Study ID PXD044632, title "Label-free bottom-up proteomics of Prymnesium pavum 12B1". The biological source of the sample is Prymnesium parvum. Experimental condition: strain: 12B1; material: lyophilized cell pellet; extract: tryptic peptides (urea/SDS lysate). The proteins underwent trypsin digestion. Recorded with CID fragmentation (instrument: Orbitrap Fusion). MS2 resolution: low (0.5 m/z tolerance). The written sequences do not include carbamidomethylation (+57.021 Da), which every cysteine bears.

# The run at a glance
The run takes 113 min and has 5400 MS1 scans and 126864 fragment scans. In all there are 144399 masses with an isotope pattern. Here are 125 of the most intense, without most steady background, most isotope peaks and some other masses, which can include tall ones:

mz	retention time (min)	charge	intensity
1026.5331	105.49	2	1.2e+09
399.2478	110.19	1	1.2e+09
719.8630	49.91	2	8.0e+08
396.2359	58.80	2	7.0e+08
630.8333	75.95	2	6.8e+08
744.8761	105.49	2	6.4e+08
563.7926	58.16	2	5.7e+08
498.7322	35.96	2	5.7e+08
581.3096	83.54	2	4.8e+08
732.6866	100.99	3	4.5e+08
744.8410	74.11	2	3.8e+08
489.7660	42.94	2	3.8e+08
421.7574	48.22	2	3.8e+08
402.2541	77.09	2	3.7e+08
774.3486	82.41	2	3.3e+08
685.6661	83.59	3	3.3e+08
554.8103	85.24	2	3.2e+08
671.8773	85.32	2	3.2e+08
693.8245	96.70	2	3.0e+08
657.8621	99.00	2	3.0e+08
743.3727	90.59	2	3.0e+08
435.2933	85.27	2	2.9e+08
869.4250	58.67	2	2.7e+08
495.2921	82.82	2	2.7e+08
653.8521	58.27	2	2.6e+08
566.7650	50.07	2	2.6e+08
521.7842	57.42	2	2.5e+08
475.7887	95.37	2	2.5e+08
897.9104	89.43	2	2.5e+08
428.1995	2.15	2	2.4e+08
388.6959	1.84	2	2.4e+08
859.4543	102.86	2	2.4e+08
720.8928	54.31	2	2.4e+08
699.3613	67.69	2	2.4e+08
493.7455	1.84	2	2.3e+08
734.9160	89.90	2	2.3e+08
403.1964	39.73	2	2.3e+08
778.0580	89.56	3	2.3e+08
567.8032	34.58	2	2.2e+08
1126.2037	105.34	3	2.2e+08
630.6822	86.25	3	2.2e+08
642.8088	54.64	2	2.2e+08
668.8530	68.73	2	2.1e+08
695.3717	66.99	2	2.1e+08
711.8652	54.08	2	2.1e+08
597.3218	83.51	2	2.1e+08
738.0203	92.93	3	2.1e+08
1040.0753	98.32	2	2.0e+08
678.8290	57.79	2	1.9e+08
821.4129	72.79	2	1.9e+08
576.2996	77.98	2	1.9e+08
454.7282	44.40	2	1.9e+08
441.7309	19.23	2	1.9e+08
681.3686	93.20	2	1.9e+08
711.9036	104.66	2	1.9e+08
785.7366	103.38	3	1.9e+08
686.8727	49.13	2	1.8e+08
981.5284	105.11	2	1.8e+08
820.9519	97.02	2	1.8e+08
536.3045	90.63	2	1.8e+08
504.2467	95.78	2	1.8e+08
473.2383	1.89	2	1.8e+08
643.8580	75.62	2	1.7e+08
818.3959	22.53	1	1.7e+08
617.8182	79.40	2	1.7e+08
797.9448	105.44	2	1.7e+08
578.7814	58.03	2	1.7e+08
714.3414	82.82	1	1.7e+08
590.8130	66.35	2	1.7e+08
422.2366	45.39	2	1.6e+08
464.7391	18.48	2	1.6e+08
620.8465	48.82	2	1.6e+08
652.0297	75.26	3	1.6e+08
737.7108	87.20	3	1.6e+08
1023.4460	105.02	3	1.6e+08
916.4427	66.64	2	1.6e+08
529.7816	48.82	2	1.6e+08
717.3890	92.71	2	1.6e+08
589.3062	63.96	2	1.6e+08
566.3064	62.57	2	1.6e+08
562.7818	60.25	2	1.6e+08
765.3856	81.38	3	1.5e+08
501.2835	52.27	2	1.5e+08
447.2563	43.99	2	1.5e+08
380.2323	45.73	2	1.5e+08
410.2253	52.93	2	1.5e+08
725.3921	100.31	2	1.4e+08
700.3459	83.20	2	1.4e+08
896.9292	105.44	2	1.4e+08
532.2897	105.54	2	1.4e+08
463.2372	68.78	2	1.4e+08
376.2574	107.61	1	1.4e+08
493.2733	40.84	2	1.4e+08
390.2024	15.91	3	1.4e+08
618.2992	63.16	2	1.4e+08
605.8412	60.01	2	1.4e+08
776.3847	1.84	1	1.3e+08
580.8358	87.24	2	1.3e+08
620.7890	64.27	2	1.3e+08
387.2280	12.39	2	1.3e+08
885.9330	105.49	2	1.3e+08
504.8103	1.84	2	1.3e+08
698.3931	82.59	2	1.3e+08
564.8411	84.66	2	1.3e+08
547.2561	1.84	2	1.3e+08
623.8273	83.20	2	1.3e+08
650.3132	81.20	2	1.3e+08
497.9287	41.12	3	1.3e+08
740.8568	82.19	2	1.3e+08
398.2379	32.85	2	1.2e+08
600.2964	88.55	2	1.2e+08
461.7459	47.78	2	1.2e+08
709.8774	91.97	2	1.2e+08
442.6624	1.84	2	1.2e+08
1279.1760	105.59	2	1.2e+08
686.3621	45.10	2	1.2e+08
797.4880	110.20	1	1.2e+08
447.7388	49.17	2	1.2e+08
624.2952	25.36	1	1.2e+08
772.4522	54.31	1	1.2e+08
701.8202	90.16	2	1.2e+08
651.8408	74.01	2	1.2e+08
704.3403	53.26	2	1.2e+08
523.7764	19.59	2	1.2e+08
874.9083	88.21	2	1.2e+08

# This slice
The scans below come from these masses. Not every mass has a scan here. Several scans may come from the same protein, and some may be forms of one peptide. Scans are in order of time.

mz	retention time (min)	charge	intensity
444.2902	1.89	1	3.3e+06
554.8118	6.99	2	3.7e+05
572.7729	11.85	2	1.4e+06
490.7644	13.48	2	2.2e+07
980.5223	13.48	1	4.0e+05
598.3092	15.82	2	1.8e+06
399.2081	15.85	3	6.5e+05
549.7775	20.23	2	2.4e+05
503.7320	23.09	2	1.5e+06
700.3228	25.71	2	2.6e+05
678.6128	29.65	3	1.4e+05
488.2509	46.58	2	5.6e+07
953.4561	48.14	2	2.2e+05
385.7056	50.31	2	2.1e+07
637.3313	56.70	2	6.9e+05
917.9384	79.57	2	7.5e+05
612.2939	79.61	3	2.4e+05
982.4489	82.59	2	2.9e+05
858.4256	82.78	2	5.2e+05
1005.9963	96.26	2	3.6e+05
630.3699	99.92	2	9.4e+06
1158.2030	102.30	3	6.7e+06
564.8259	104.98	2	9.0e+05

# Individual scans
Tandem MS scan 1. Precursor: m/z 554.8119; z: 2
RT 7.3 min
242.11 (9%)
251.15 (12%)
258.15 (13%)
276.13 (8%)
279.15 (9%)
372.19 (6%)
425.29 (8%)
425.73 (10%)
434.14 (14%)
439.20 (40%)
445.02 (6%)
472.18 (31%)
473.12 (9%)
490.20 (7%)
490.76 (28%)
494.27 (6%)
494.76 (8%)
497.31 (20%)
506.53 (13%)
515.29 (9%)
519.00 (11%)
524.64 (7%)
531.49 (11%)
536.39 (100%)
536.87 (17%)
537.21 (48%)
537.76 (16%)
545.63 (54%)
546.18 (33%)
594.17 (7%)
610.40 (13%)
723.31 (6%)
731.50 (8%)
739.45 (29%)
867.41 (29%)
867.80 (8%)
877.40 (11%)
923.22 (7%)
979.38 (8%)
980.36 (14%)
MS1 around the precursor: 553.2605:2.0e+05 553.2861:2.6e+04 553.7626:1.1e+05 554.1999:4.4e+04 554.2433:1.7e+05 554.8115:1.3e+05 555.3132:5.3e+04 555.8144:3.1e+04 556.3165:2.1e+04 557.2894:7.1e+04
Peak labels: 497.31: y4, 610.40: y5 +L, 739.45: y6 +E, 867.41: y7 +Q, 434.14: y7²⁺, 980.36: y8 +L, 490.76: y8²⁺, 242.11: b2 +KL, 877.40: b7, 439.20: b7²⁺, 723.31: b6-NH3, 545.63: parent-H2O²⁺
Sequences that fit:
- KLQELQHGR (prob. 99%)

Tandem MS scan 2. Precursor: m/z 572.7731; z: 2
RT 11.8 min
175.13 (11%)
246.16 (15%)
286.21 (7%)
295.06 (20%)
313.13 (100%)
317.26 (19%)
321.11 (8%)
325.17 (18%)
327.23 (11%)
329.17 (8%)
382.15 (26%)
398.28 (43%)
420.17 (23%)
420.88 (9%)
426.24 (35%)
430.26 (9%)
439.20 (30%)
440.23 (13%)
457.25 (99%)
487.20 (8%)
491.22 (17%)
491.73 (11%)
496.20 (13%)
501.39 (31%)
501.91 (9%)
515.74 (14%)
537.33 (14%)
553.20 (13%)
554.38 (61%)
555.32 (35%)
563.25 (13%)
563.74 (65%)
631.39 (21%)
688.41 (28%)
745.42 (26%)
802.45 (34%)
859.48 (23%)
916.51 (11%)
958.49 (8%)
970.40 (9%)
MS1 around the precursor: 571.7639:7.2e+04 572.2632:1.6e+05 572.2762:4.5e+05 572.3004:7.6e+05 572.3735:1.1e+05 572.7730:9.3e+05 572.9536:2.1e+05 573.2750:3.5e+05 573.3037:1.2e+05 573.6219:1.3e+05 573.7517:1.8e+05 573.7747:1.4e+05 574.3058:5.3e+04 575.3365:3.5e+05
Peak labels: 175.13: y1 +R, 246.16: y2 +A, 317.26: y3 +A, 430.26: y4 +L, 631.39: y7 +GGS, 688.41: y8 +G, 745.42: y9 +G, 802.45: y10 +G, 859.48: y11 +G, 916.51: y12 +G, 487.20: y13²⁺ +G, 515.74: y14²⁺ +G, 286.21: b5, 457.25: b8 +GGG, 970.40: b15, 325.17: b6-H2O, 382.15: b7-H2O, 439.20: b8-H2O, 496.20: b9-H2O, 553.20: b10-H2O, 563.74: parent-H2O²⁺
Sequences that fit:
- GGGGGGGGGGGSLAAR (prob. 99%)

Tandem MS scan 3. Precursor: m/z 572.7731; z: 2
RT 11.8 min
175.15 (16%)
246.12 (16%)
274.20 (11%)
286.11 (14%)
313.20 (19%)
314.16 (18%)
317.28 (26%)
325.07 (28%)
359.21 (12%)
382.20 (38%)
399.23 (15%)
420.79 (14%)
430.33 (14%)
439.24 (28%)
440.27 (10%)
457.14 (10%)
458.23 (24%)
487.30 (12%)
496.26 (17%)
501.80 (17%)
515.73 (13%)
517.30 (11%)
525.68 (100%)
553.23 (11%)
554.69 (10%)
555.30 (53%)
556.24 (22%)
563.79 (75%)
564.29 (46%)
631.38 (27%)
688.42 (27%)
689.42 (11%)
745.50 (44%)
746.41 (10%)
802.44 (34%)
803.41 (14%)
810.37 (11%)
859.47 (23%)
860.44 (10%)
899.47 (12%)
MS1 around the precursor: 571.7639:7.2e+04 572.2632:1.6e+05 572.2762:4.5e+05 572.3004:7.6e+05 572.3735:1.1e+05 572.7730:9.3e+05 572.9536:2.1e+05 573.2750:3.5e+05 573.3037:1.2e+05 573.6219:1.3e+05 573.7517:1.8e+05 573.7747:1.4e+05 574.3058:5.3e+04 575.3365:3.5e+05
The same precursor as scan 2 and at about the same time. The peaks in common include scan 2's y3, y4, y7, y8, y9, y10, y11 and y13²⁺.
Peak labels: 175.15: y1 +R, 246.12: y2 +A, 317.28: y3 +A, 430.33: y4 +L, 517.30: y5 +S, 631.38: y7 +GG, 688.42: y8 +G, 745.50: y9 +G, 802.44: y10 +G, 859.47: y11 +G, 487.30: y13²⁺ +GG, 286.11: b5, 457.14: b8 +GGG, 899.47: b14, 325.07: b6-H2O, 382.20: b7-H2O, 439.24: b8-H2O, 496.26: b9-H2O, 553.23: b10-H2O, 810.37: b13-H2O, 563.79: parent-H2O²⁺, 440.27: b8-H2O+i, 689.42: y8+i, 746.41: y9+i, 803.41: y10+i, 860.44: y11+i
Sequences that fit:
- GGGGGGGGGGGSLAAR (prob. 99%)

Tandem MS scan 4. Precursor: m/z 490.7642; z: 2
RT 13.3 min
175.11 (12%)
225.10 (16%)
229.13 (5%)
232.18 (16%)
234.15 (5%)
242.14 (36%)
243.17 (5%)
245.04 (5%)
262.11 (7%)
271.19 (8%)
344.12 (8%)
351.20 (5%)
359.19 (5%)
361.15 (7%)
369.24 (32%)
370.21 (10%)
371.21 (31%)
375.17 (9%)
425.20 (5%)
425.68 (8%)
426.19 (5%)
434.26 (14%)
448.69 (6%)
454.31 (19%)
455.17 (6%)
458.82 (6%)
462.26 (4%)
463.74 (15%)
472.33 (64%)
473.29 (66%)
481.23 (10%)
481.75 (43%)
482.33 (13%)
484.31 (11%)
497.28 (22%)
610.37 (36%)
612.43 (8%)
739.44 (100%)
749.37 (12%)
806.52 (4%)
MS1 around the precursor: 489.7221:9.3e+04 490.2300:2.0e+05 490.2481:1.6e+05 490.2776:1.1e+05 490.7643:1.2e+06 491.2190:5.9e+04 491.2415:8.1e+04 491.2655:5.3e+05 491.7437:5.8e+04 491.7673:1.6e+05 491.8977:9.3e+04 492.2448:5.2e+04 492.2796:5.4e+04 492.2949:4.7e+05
Against scan 1, the neutral mass is about 128.10 Da lighter. Shared peaks include that scan's y4, y5, y6 and y7²⁺. Shifted by that mass, divided by the ion's charge: scan 1's b7 to 749.37 (b6 here), b7²⁺ to 375.17 (b6²⁺ here).
Peak labels: 175.11: y1 +R, 232.18: y2 +G, 369.24: y3 +H, 497.28: y4 +Q, 610.37: y5 +L, 739.44: y6 +E, 434.26: y7²⁺ +Q, 242.14: b2 +LQ, 371.21: b3 +E, 484.31: b4 +L, 612.43: b5 +Q, 749.37: b6 +H, 375.17: b6²⁺, 806.52: b7 +G, 351.20: y3-H2O, 425.20: y7-H2O²⁺, 225.10: b2-NH3, 481.75: parent-H2O²⁺, 370.21: y3+i
Sequences that fit:
- LQELQHGR (prob. 99%)

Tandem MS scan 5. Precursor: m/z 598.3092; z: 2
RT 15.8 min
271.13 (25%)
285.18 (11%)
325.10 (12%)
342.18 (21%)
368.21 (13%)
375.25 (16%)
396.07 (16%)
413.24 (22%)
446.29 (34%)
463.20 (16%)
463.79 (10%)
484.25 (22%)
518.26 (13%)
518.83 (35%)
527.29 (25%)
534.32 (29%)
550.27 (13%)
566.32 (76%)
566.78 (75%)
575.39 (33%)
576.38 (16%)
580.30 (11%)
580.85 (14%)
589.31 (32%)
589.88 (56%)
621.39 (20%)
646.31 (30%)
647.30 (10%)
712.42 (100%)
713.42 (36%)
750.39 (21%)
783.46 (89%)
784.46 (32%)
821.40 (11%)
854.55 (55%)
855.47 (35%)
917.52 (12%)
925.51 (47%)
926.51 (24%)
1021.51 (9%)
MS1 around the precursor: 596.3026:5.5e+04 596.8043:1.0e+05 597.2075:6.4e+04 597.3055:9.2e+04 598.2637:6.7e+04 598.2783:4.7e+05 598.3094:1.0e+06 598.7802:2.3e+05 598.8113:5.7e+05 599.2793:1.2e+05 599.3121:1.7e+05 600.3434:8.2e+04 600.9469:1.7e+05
Peak labels: 375.25: y3 +SLR, 446.29: y4 +A, 575.39: y5 +E, 712.42: y6 +H, 783.46: y7 +A, 854.55: y8 +A, 925.51: y9 +A, 463.20: y9²⁺, 527.29: y10²⁺ +Q, 271.13: b3 +AAQ, 342.18: b4 +A, 413.24: b5 +A, 484.25: b6 +A, 621.39: b7 +H, 750.39: b8 +E, 821.40: b9 +A, 1021.51: b11 +SL, 325.10: b4-NH3, 589.31: parent-H2O²⁺, 576.38: y5+i, 713.42: y6+i, 784.46: y7+i, 855.47: y8+i, 926.51: y9+i
Sequences that fit:
- AAQAAAHEASLR (prob. 99%)

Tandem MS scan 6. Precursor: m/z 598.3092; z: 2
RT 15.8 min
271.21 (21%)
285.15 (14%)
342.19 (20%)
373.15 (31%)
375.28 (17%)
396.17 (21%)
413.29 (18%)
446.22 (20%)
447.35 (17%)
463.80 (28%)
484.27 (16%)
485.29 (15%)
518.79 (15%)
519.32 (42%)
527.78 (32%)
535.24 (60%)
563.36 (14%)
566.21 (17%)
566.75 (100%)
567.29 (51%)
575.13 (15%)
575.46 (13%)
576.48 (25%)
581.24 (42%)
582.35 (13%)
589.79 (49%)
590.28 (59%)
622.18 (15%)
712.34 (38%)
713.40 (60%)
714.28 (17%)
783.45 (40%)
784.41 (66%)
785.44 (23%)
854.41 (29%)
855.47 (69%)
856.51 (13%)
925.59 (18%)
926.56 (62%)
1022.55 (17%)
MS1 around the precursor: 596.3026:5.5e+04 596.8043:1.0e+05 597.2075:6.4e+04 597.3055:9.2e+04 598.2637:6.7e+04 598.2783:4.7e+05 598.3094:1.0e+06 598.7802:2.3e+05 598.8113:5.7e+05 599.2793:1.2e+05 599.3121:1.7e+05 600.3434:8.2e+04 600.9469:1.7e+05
The same precursor as scan 5 and at about the same time. Recurring here: that scan's b6, y3, y4, y5, y6, y7, y8 and y9.
Peak labels: 375.28: y3 +SLR, 446.22: y4 +A, 575.13: y5 +E, 712.34: y6 +H, 783.45: y7 +A, 854.41: y8 +A, 925.59: y9 +A, 271.21: b3 +AAQ, 342.19: b4 +A, 413.29: b5 +A, 484.27: b6 +A, 396.17: b5-NH3, 590.28: parent-NH3²⁺
Sequences that fit:
- AAQAAAHEASLR (prob. 99%)

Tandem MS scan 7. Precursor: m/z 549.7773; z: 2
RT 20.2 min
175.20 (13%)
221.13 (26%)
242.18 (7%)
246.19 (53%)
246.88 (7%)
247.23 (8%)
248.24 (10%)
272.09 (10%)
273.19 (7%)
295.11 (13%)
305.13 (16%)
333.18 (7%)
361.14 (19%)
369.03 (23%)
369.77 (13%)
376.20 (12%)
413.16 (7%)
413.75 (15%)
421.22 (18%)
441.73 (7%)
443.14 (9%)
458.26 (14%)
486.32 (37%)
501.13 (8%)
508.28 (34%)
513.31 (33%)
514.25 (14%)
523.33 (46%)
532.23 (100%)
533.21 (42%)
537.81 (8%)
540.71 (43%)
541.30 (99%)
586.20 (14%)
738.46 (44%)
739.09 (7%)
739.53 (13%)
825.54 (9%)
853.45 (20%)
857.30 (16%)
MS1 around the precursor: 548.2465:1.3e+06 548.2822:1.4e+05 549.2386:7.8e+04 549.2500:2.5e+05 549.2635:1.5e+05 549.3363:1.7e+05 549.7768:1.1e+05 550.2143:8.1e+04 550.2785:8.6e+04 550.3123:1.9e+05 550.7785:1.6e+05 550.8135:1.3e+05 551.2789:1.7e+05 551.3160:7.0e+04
Peak labels: 175.20: y1 +R, 513.31: y5, 738.46: y7 +PQ, 369.77: y7²⁺, 825.54: y8 +S, 413.16: y8²⁺, 361.14: b4, 458.26: b5 +P, 586.20: b6 +Q, 853.45: b9 +PAV, 333.18: a4, 246.19: y2 or a3, 540.71: parent-H2O²⁺, 514.25: y5+i
Sequences that fit:
- GSESPQPAVAR (prob. 99%)

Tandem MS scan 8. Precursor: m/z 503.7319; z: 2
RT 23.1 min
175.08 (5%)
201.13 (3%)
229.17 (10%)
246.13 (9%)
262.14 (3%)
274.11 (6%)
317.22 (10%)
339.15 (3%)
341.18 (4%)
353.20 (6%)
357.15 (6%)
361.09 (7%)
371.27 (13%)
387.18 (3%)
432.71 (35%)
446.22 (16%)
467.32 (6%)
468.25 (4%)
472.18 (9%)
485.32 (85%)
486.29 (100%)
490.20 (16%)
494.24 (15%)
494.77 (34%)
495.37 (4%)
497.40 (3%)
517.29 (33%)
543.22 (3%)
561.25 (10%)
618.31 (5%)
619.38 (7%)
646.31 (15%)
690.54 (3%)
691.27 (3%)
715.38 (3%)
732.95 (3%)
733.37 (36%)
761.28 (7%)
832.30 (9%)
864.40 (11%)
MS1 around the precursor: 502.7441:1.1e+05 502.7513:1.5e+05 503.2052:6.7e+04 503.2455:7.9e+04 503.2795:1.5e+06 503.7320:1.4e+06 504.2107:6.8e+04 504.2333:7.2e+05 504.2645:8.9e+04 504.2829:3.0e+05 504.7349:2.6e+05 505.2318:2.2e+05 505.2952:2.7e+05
Peak labels: 175.08: y1 +R, 317.22: y3 +AA, 446.22: y4 +E, 517.29: y5 +A, 646.31: y6 +E, 733.37: y7 +S, 864.40: y8 +M, 432.71: y8²⁺, 274.11: b3 +AAM, 361.09: b4 +S, 490.20: b5 +E, 561.25: b6 +A, 761.28: b8 +EA, 832.30: b9 +A, 229.17: y2-NH3, 715.38: y7-H2O, 472.18: b5-H2O, 543.22: b6-H2O, 246.13: y2 or a3, 494.77: parent-H2O²⁺
Sequences that fit:
- AAMSEAEAAR (prob. 99%)

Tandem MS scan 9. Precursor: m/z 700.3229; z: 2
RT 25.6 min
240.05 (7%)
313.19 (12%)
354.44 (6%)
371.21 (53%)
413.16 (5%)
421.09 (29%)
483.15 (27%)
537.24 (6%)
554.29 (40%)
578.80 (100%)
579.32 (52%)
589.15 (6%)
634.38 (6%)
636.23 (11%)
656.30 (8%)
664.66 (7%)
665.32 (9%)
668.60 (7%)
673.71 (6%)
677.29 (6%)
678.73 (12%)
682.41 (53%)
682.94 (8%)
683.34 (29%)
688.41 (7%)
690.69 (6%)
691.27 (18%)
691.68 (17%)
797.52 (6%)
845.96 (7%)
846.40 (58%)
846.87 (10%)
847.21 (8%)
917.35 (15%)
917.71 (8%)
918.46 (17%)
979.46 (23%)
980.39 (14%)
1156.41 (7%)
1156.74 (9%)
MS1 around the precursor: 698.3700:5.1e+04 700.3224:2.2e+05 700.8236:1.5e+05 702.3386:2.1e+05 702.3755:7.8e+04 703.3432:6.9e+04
Peak labels: 846.40: y8, 917.35: y9 +A, 1156.74: y12 +PAA, 578.80: y12²⁺, 483.15: b5, 554.29: b6 +A, 537.24: b6-NH3, 313.19: a3, 691.27: parent-H2O²⁺
Sequences that fit:
- NEPAAAPSESAEAR (prob. 60%)

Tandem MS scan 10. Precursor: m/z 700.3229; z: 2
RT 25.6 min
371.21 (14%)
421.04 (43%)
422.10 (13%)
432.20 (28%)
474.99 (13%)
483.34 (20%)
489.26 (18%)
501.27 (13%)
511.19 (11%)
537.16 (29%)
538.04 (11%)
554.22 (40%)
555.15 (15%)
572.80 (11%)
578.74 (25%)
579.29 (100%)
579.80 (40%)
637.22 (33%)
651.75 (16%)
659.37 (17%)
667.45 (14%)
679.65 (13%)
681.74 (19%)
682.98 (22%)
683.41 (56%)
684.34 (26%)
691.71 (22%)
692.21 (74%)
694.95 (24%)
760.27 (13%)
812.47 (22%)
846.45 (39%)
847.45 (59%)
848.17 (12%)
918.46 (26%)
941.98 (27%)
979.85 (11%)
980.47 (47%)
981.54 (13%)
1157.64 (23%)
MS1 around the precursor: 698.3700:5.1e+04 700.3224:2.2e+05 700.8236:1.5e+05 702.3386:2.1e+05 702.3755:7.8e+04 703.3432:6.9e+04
Peak labels: 846.45: y8, 578.74: y12²⁺, 483.34: b5, 554.22: b6 +A, 537.16: b6-NH3, 691.71: parent-H2O²⁺, 692.21: parent-NH3²⁺, 538.04: b6-NH3+i, 555.15: b6+i
Sequences that fit:
- NEPAAAPSESAEAR (prob. 90%)

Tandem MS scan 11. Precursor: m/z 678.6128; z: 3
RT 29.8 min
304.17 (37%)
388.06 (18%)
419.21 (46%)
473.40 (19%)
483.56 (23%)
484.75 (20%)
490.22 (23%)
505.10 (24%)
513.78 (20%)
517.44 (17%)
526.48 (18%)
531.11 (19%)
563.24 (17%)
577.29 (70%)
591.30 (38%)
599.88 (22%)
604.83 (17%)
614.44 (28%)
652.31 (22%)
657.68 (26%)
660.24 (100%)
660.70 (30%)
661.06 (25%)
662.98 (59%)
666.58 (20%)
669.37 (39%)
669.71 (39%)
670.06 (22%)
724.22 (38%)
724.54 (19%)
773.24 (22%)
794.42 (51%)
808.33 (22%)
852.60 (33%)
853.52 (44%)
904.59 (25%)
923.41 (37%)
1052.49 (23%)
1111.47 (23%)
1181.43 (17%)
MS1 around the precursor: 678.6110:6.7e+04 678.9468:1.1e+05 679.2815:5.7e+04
Peak labels: 304.17: y2 +ER, 419.21: y3 +D, 490.22: y4 +A, 577.29: y5 +S, 724.22: y6 +M(ox), 853.52: y7 +E, 1111.47: y9 +EE, 794.42: b8, 923.41: b9 +E, 1052.49: b10 +E, 1181.43: b11 +E, 591.30: b11²⁺, 773.24: b14²⁺ +EM(ox)S, 808.33: b15²⁺ +A
Sequences that fit:
- IANHSAAEEEEEM(ox)SADER (prob. 99%)

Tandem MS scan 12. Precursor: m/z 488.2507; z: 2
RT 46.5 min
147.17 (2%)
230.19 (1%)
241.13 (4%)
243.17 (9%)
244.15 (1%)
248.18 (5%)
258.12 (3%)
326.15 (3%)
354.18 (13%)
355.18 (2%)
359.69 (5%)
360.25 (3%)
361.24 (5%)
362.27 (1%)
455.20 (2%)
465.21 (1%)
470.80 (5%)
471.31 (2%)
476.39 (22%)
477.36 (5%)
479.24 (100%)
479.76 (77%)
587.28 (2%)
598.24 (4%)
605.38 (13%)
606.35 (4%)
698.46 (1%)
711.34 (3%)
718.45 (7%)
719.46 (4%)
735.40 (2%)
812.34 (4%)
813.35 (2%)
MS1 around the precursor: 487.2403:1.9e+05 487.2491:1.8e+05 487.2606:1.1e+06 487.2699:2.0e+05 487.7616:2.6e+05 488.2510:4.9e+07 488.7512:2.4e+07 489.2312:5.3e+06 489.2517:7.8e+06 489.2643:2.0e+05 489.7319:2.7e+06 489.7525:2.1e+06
Peak labels: 147.17: y1 +K, 361.24: y3 +VD, 476.39: y4 +D, 605.38: y5 +E, 718.45: y6 +L, 359.69: y6²⁺, 258.12: b2 +KE, 241.13: b2-NH3, 354.18: b3-NH3, 598.24: b5-NH3, 812.34: b7-NH3, 230.19: a2, 479.24: parent-H2O²⁺, 355.18: b3-NH3+i, 362.27: y3+i, 477.36: y4+i, 606.35: y5+i, 719.46: y6+i, 813.35: b7-NH3+i
Sequences that fit:
- KELEDVDK (prob. 35%)
- KLEEDVDK (prob. 30%)
These differ by one swap of neighbours.

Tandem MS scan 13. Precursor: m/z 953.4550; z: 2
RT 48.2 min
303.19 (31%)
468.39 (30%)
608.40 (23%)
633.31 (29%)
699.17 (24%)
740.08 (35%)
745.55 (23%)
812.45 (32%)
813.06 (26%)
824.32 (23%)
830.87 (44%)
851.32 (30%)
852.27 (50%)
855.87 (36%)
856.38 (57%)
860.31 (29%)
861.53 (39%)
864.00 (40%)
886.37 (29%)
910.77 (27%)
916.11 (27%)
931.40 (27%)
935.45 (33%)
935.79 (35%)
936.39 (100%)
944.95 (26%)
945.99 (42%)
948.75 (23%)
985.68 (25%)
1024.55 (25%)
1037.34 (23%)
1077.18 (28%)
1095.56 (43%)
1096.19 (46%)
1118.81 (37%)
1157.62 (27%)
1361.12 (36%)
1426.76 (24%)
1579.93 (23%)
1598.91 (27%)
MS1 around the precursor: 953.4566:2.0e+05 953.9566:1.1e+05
Peak labels: no assignments
Sequences that fit: no confident match

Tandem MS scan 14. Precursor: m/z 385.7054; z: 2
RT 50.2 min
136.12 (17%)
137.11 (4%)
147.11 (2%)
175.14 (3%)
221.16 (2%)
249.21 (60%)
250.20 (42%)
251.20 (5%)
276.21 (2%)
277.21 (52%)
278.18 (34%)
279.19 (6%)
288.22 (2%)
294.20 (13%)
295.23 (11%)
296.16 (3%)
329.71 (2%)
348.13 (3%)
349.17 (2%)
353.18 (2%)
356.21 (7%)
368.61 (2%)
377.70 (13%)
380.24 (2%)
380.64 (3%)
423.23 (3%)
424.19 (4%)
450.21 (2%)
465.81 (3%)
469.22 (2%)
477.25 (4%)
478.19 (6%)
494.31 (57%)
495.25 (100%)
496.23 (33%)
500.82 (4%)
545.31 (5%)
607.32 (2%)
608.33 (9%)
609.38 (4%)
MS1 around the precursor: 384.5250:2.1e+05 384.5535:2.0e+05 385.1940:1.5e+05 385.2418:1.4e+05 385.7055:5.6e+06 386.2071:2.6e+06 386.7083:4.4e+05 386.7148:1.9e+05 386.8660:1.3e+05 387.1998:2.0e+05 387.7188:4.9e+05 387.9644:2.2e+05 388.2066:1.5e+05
Peak labels: no assignments
Sequences that fit: no confident match

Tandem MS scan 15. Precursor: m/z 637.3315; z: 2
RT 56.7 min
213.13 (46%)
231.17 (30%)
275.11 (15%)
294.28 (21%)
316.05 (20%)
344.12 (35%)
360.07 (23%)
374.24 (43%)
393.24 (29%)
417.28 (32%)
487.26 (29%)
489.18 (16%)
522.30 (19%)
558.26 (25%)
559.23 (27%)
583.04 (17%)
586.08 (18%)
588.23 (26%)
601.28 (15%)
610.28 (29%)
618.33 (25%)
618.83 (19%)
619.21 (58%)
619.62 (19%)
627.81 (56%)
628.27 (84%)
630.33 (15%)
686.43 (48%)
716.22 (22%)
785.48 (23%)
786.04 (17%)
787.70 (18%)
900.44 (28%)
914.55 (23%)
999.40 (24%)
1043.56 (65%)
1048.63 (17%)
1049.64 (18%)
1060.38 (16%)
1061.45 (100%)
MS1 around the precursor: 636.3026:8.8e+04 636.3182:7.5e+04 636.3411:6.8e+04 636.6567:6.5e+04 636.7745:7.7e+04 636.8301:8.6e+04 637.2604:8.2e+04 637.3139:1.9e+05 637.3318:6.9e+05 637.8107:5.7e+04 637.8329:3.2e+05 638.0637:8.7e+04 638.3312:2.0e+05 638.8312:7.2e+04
Peak labels: 275.11: y2 +QK, 374.24: y3 +V, 487.26: y4 +L, 558.26: y5 +A, 686.43: y6 +Q, 344.12: y6²⁺, 785.48: y7 +V, 393.24: y7²⁺, 914.55: y8 +E, 1043.56: y9 +E, 522.30: y9²⁺, 231.17: b2 +TE, 360.07: b3 +E, 489.18: b4 +E, 588.23: b5 +V, 716.22: b6 +Q, 900.44: b8 +AL, 999.40: b9 +V, 213.13: b2-H2O, 628.27: parent-H2O²⁺
Sequences that fit:
- TEEEVQALVQK (prob. 99%)

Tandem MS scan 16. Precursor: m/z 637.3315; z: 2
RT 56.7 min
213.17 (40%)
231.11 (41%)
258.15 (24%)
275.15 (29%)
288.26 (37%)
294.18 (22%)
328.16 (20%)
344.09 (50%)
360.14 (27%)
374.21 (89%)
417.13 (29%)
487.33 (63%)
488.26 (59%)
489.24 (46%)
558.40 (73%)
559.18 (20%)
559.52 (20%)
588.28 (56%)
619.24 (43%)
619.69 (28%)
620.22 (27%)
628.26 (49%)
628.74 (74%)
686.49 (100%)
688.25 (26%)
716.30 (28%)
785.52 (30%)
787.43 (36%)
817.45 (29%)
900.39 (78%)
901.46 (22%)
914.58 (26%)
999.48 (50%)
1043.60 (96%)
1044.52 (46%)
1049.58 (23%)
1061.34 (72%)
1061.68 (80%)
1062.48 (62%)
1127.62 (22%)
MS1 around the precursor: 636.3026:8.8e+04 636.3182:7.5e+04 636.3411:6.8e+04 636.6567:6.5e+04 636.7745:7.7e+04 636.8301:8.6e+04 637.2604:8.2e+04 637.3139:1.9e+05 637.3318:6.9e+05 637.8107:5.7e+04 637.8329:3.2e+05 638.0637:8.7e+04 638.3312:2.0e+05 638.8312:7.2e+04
The same precursor as scan 15 and at about the same time. Recurring here: scan 15's y3, y4, y5, y6, y6²⁺, y7, y8 and y9.
Peak labels: 275.15: y2 +QK, 374.21: y3 +V, 487.33: y4 +L, 558.40: y5 +A, 686.49: y6 +Q, 344.09: y6²⁺, 785.52: y7 +V, 914.58: y8 +E, 1043.60: y9 +E, 231.11: b2 +TE, 360.14: b3 +E, 588.28: b5 +EV, 716.30: b6 +Q, 787.43: b7 +A, 900.39: b8 +L, 999.48: b9 +V, 1127.62: b10 +Q, 258.15: y2-NH3, 213.17: b2-H2O, 628.74: parent-H2O²⁺, 901.46: b8+i, 1044.52: y9+i
Sequences that fit:
- TEEEVQALVQK (prob. 99%)

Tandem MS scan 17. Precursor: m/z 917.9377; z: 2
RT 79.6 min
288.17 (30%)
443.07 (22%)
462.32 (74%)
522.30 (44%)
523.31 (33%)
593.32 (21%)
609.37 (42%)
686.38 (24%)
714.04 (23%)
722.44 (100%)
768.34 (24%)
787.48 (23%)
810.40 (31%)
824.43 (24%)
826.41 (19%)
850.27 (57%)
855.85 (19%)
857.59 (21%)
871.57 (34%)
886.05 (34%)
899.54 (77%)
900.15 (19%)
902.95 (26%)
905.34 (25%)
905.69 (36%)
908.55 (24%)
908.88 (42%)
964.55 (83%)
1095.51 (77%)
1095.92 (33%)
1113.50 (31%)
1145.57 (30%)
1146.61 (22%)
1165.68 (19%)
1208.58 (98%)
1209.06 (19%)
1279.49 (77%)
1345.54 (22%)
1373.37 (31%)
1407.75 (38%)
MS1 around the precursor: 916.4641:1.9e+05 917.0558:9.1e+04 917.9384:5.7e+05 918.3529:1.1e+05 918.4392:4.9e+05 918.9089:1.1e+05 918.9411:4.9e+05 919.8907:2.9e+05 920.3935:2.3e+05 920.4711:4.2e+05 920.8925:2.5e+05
Peak labels: 462.32: y4, 593.32: y5 +M, 722.44: y6 +E, 850.27: y7 +Q, 964.55: y8 +N, 1095.51: y9 +M, 1208.58: y10 +L, 1279.49: y11 +A, 1407.75: y12 +Q, 768.34: y13²⁺ +Q, 871.57: b8, 1113.50: b10 +NQ, 609.37: b6-H2O, 908.88: parent-H2O²⁺
Sequences that fit:
- EVAQQALMNQEMSISR (prob. 99%)

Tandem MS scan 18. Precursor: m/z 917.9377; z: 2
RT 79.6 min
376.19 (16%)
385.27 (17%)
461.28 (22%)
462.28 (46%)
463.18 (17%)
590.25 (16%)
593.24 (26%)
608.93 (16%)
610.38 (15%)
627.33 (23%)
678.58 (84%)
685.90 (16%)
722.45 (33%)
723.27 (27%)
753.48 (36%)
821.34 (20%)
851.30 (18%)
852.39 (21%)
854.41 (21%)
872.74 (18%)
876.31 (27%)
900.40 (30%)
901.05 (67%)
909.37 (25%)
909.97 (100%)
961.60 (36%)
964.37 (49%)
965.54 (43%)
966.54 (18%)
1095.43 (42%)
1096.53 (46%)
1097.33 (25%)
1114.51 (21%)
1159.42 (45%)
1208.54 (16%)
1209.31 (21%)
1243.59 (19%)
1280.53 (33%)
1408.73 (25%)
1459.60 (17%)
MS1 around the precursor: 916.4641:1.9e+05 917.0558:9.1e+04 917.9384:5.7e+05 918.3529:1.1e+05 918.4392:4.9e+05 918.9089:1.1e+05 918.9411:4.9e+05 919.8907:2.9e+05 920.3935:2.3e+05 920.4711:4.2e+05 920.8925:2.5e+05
The same precursor as scan 17 and at about the same time. Shared peaks include that scan's y4, y5, y8, y9 and y10.
Peak labels: 462.28: y4, 593.24: y5 +M, 964.37: y8 +NQE, 1095.43: y9 +M, 1208.54: y10 +L, 627.33: b6, 610.38: b6-NH3, 854.41: b8-NH3, 1096.53: b10-NH3, 722.45: y6 or b7-H2O, 463.18: y4+i, 1097.33: b10-NH3+i
Sequences that fit:
- EVAQQALMNQEMSISR (prob. 90%)

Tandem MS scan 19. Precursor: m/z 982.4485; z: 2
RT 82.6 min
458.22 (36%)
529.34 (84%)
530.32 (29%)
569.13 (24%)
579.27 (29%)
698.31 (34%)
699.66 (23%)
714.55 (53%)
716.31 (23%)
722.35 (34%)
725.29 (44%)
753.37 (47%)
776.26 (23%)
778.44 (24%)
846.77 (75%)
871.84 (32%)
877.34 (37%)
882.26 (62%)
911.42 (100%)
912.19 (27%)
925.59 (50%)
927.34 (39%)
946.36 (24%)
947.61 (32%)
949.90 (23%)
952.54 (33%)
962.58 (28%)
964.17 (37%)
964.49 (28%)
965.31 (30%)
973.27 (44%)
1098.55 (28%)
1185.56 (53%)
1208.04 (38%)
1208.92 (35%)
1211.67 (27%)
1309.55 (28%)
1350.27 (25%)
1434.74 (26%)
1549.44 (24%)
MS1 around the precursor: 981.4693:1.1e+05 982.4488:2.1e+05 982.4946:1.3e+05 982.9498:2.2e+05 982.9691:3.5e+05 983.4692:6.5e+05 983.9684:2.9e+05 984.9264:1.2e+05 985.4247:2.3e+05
Peak labels: 753.37: y5, 1309.55: y10, 846.77: y15²⁺, 882.26: y16²⁺ +A, 1098.55: b12, 1211.67: b13 +I, 973.27: parent-H2O²⁺
Sequences that fit:
- LSAPDGGGEDAQIYEWQK (prob. 90%)

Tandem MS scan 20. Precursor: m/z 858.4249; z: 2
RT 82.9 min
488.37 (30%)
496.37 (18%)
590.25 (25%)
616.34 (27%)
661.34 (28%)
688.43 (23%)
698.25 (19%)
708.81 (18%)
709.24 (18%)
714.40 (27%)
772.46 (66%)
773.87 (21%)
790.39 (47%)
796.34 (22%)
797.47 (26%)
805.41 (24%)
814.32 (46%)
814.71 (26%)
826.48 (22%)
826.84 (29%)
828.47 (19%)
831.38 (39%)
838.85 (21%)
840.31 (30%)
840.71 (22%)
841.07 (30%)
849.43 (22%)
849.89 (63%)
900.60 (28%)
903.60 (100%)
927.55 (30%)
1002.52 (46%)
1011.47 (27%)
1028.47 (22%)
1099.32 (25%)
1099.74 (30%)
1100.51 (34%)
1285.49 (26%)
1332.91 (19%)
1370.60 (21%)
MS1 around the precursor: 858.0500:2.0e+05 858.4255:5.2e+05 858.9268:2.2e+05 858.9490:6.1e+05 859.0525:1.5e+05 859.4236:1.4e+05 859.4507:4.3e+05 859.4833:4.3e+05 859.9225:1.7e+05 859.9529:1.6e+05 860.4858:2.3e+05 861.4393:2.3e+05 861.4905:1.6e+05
Peak labels: 488.37: y5, 616.34: y6 +Q, 772.46: y8 +GV, 900.60: y9 +Q, 1028.47: y10 +Q, 1099.74: y11 +A, 1285.49: y13 +DA, 709.24: y14²⁺ +M, 688.43: b6, 1100.51: b10, 1370.60: b13 +QAA, 1011.47: y10-NH3, 927.55: b8-NH3, 849.89: parent-H2O²⁺
Sequences that fit:
- WLMDAAQQGVQAAQAK (prob. 99%)

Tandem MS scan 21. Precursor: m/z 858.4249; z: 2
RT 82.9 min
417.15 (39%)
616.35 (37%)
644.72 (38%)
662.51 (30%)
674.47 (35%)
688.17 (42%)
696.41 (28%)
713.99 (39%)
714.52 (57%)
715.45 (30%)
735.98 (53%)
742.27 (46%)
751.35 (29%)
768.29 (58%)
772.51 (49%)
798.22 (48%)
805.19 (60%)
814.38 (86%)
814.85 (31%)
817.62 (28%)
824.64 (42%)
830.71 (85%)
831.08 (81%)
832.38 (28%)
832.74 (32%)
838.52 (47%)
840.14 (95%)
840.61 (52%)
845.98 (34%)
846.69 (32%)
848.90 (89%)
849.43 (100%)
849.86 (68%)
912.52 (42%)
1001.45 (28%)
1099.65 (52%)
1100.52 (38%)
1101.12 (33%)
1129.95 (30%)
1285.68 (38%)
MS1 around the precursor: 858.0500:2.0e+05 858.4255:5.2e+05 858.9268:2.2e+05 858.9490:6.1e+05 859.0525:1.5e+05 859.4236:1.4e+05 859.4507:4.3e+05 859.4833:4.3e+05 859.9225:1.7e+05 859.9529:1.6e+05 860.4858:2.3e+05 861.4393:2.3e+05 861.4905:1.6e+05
Same precursor as scan 20 and at about the same time. Shared peaks include that scan's b6, y6, y8, y11 and y13.
Peak labels: 417.15: y4, 616.35: y6 +QA, 772.51: y8 +GV, 1099.65: y11 +AQQ, 1285.68: y13 +DA, 688.17: b6, 1001.45: b9 +QQG, 849.43: parent-H2O²⁺
Sequences that fit:
- WLMDAAQQGVQAAQAK (prob. 90%)

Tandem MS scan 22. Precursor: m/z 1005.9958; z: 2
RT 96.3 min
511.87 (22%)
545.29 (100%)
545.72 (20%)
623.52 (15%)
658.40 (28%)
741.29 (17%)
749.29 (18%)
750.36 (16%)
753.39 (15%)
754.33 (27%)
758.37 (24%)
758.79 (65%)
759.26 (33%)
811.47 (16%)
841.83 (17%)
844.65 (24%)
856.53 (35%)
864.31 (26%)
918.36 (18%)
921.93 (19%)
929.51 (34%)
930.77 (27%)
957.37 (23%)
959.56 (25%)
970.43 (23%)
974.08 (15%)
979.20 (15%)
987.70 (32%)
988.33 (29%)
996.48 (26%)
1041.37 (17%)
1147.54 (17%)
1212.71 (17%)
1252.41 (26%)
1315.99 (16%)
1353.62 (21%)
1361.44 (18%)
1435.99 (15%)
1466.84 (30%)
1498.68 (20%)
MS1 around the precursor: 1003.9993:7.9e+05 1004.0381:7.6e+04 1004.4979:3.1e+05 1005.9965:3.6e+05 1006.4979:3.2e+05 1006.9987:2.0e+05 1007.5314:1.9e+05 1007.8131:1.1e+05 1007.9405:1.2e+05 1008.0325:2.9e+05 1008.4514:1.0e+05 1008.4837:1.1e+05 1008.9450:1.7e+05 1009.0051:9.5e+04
Peak labels: 545.29: y5, 658.40: y6 +I, 844.65: y7 +W, 1252.41: y11, 759.26: b7, 1353.62: b12, 1466.84: b13 +I, 741.29: b7-H2O
Sequences that fit:
- VQVVMSDGSTYWIPTATR (prob. 60%)

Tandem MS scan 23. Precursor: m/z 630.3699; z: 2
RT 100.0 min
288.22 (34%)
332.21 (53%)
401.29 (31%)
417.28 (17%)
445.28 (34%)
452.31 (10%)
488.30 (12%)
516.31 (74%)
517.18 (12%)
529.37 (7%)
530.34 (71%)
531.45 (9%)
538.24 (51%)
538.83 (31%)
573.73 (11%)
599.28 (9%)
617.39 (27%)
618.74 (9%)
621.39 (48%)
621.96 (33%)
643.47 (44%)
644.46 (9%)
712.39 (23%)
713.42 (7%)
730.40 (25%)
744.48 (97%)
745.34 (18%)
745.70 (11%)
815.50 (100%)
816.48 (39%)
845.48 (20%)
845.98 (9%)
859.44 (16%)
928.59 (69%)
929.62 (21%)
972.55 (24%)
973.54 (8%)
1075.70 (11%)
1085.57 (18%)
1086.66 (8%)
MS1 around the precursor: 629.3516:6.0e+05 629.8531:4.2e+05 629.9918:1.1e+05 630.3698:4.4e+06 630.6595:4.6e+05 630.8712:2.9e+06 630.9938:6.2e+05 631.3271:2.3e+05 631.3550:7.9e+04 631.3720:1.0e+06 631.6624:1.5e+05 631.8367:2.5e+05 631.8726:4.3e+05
Peak labels: 288.22: y2 +LR, 401.29: y3 +L, 530.34: y4 +E, 643.47: y5 +L, 744.48: y6 +T, 815.50: y7 +A, 928.59: y8 +I, 1075.70: y9 +M(ox), 538.24: y9²⁺, 332.21: b3 +LAM(ox), 445.28: b4 +I, 516.31: b5 +A, 617.39: b6 +T, 730.40: b7 +L, 859.44: b8 +E, 972.55: b9 +L, 1085.57: b10 +L, 529.37: y9-H2O²⁺, 599.28: b6-H2O, 712.39: b7-H2O, 417.28: a4, 488.30: a5, 621.39: parent-H2O²⁺, 517.18: b5+i, 531.45: y4+i, 644.46: y5+i, 745.34: y6+i, 816.48: y7+i, 929.62: y8+i, 973.54: b9+i, 1086.66: b10+i
Sequences that fit:
- LAM(ox)IATLELLR (prob. 99%)

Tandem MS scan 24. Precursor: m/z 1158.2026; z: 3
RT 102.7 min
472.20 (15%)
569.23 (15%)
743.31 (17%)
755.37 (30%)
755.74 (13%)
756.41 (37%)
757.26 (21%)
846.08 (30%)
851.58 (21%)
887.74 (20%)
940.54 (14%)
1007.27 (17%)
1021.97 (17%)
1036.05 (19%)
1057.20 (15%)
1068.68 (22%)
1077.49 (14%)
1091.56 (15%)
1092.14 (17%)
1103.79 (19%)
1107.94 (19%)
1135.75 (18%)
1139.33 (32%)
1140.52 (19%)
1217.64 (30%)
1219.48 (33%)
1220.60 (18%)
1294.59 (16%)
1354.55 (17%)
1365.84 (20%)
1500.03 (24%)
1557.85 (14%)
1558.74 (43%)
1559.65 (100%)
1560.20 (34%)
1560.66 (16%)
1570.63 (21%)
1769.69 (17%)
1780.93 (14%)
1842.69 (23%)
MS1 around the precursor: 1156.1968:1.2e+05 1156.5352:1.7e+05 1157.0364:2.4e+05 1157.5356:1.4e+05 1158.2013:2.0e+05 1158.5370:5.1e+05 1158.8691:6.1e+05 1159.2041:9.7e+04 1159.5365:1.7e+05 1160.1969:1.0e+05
Peak labels: no assignments
Sequences that fit: no confident match

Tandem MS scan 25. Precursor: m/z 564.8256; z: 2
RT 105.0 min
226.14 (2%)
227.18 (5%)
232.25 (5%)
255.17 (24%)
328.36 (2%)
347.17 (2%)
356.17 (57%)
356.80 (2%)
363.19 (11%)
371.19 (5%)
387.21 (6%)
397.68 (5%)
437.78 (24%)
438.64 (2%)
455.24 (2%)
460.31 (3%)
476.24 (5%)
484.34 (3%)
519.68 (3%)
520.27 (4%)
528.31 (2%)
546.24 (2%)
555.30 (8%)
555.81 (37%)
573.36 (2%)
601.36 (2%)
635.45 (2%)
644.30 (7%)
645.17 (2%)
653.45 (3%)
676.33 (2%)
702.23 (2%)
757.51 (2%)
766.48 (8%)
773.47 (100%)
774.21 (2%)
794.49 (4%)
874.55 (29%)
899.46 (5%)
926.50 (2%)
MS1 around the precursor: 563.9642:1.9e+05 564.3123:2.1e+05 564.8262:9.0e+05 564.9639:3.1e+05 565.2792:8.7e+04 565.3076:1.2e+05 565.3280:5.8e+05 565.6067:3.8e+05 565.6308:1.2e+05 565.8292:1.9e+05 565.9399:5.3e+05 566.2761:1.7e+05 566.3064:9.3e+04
Peak labels: 232.25: y2 +GR, 773.47: y7, 387.21: y7²⁺, 227.18: b2 +LL, 356.17: b3 +E, 555.81: parent-H2O²⁺
Sequences that fit:
- LLEAERKGGR (prob. 35%)

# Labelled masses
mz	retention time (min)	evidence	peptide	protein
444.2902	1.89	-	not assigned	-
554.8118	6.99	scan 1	KLQELQHGR	Uncharacterized protein (A0AB34JVY0)
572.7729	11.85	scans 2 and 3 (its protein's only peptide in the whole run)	GGGGGGGGGGGSLAAR	Uncharacterized protein (A0AB34J8I3) (rests on one peptide)
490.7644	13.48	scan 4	LQELQHGR	Uncharacterized protein (A0AB34JVY0)
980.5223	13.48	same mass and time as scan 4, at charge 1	LQELQHGR	Uncharacterized protein (A0AB34JVY0)
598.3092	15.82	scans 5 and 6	AAQAAAHEASLR	Cilia- and flagella-associated protein 36 (A0AB34IDY0)
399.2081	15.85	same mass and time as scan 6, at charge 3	AAQAAAHEASLR	Cilia- and flagella-associated protein 36 (A0AB34IDY0)
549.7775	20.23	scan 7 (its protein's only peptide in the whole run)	GSESPQPAVAR	Uncharacterized protein (A0AB34J7N5) (rests on one peptide)
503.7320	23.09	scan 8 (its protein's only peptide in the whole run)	AAMSEAEAAR	Calmodulin (A0AB34JDT0) (rests on one peptide)
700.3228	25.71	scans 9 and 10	NEPAAAPSESAEAR	Cilia- and flagella-associated protein 36 (A0AB34IDY0)
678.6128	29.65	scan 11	IANHSAAEEEEEM(ox)SADER	Cilia- and flagella-associated protein 36 (A0AB34IDY0)
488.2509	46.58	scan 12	KELEDVDK (only a guess)	-
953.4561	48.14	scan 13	not assigned	-
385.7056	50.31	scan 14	not assigned	-
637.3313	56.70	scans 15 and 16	TEEEVQALVQK	CCDC81 HU domain-containing protein (A0AB34K587)
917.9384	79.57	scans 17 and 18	EVAQQALMNQEMSISR	Cilia- and flagella-associated protein 36 (A0AB34IDY0)
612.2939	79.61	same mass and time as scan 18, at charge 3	EVAQQALMNQEMSISR	Cilia- and flagella-associated protein 36 (A0AB34IDY0)
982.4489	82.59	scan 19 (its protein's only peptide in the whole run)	LSAPDGGGEDAQIYEWQK	Ribosomal RNA-processing protein 14/surfeit locus protein 6 C-terminal domain-containing protein (A0AB34JHR5) (rests on one peptide)
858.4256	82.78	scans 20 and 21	WLMDAAQQGVQAAQAK	Ribosome maturation protein SBDS (A0AB34IWC2)
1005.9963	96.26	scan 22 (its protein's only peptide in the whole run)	VQVVMSDGSTYWIPTATR (uncertain)	50S ribosomal protein L31, chloroplastic (A0AB34K036), if the peptide is right (rests on one peptide)
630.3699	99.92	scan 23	LAM(ox)IATLELLR	Uncharacterized protein (A0AB34JVY0)
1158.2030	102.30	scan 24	not assigned	-
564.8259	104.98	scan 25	LLEAERKGGR (only a guess)	CCDC81 HU domain-containing protein (A0AB34K587), if the peptide is right

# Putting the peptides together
- Scans 1, 4 and 23: 3 peptides of Uncharacterized protein (AB1Y20_019956, A0AB34JVY0). These scans cover residues 155-174 of its 199 residues.
- Scans 5, 6, 10, 11, 17 and 18: 4 peptides of Cilia- and flagella-associated protein 36 (AB1Y20_014720, A0AB34IDY0). These scans cover residues 131-148, 281-292, 305-320 and 352-365 of its 441 residues. Scan 9 may belong here too.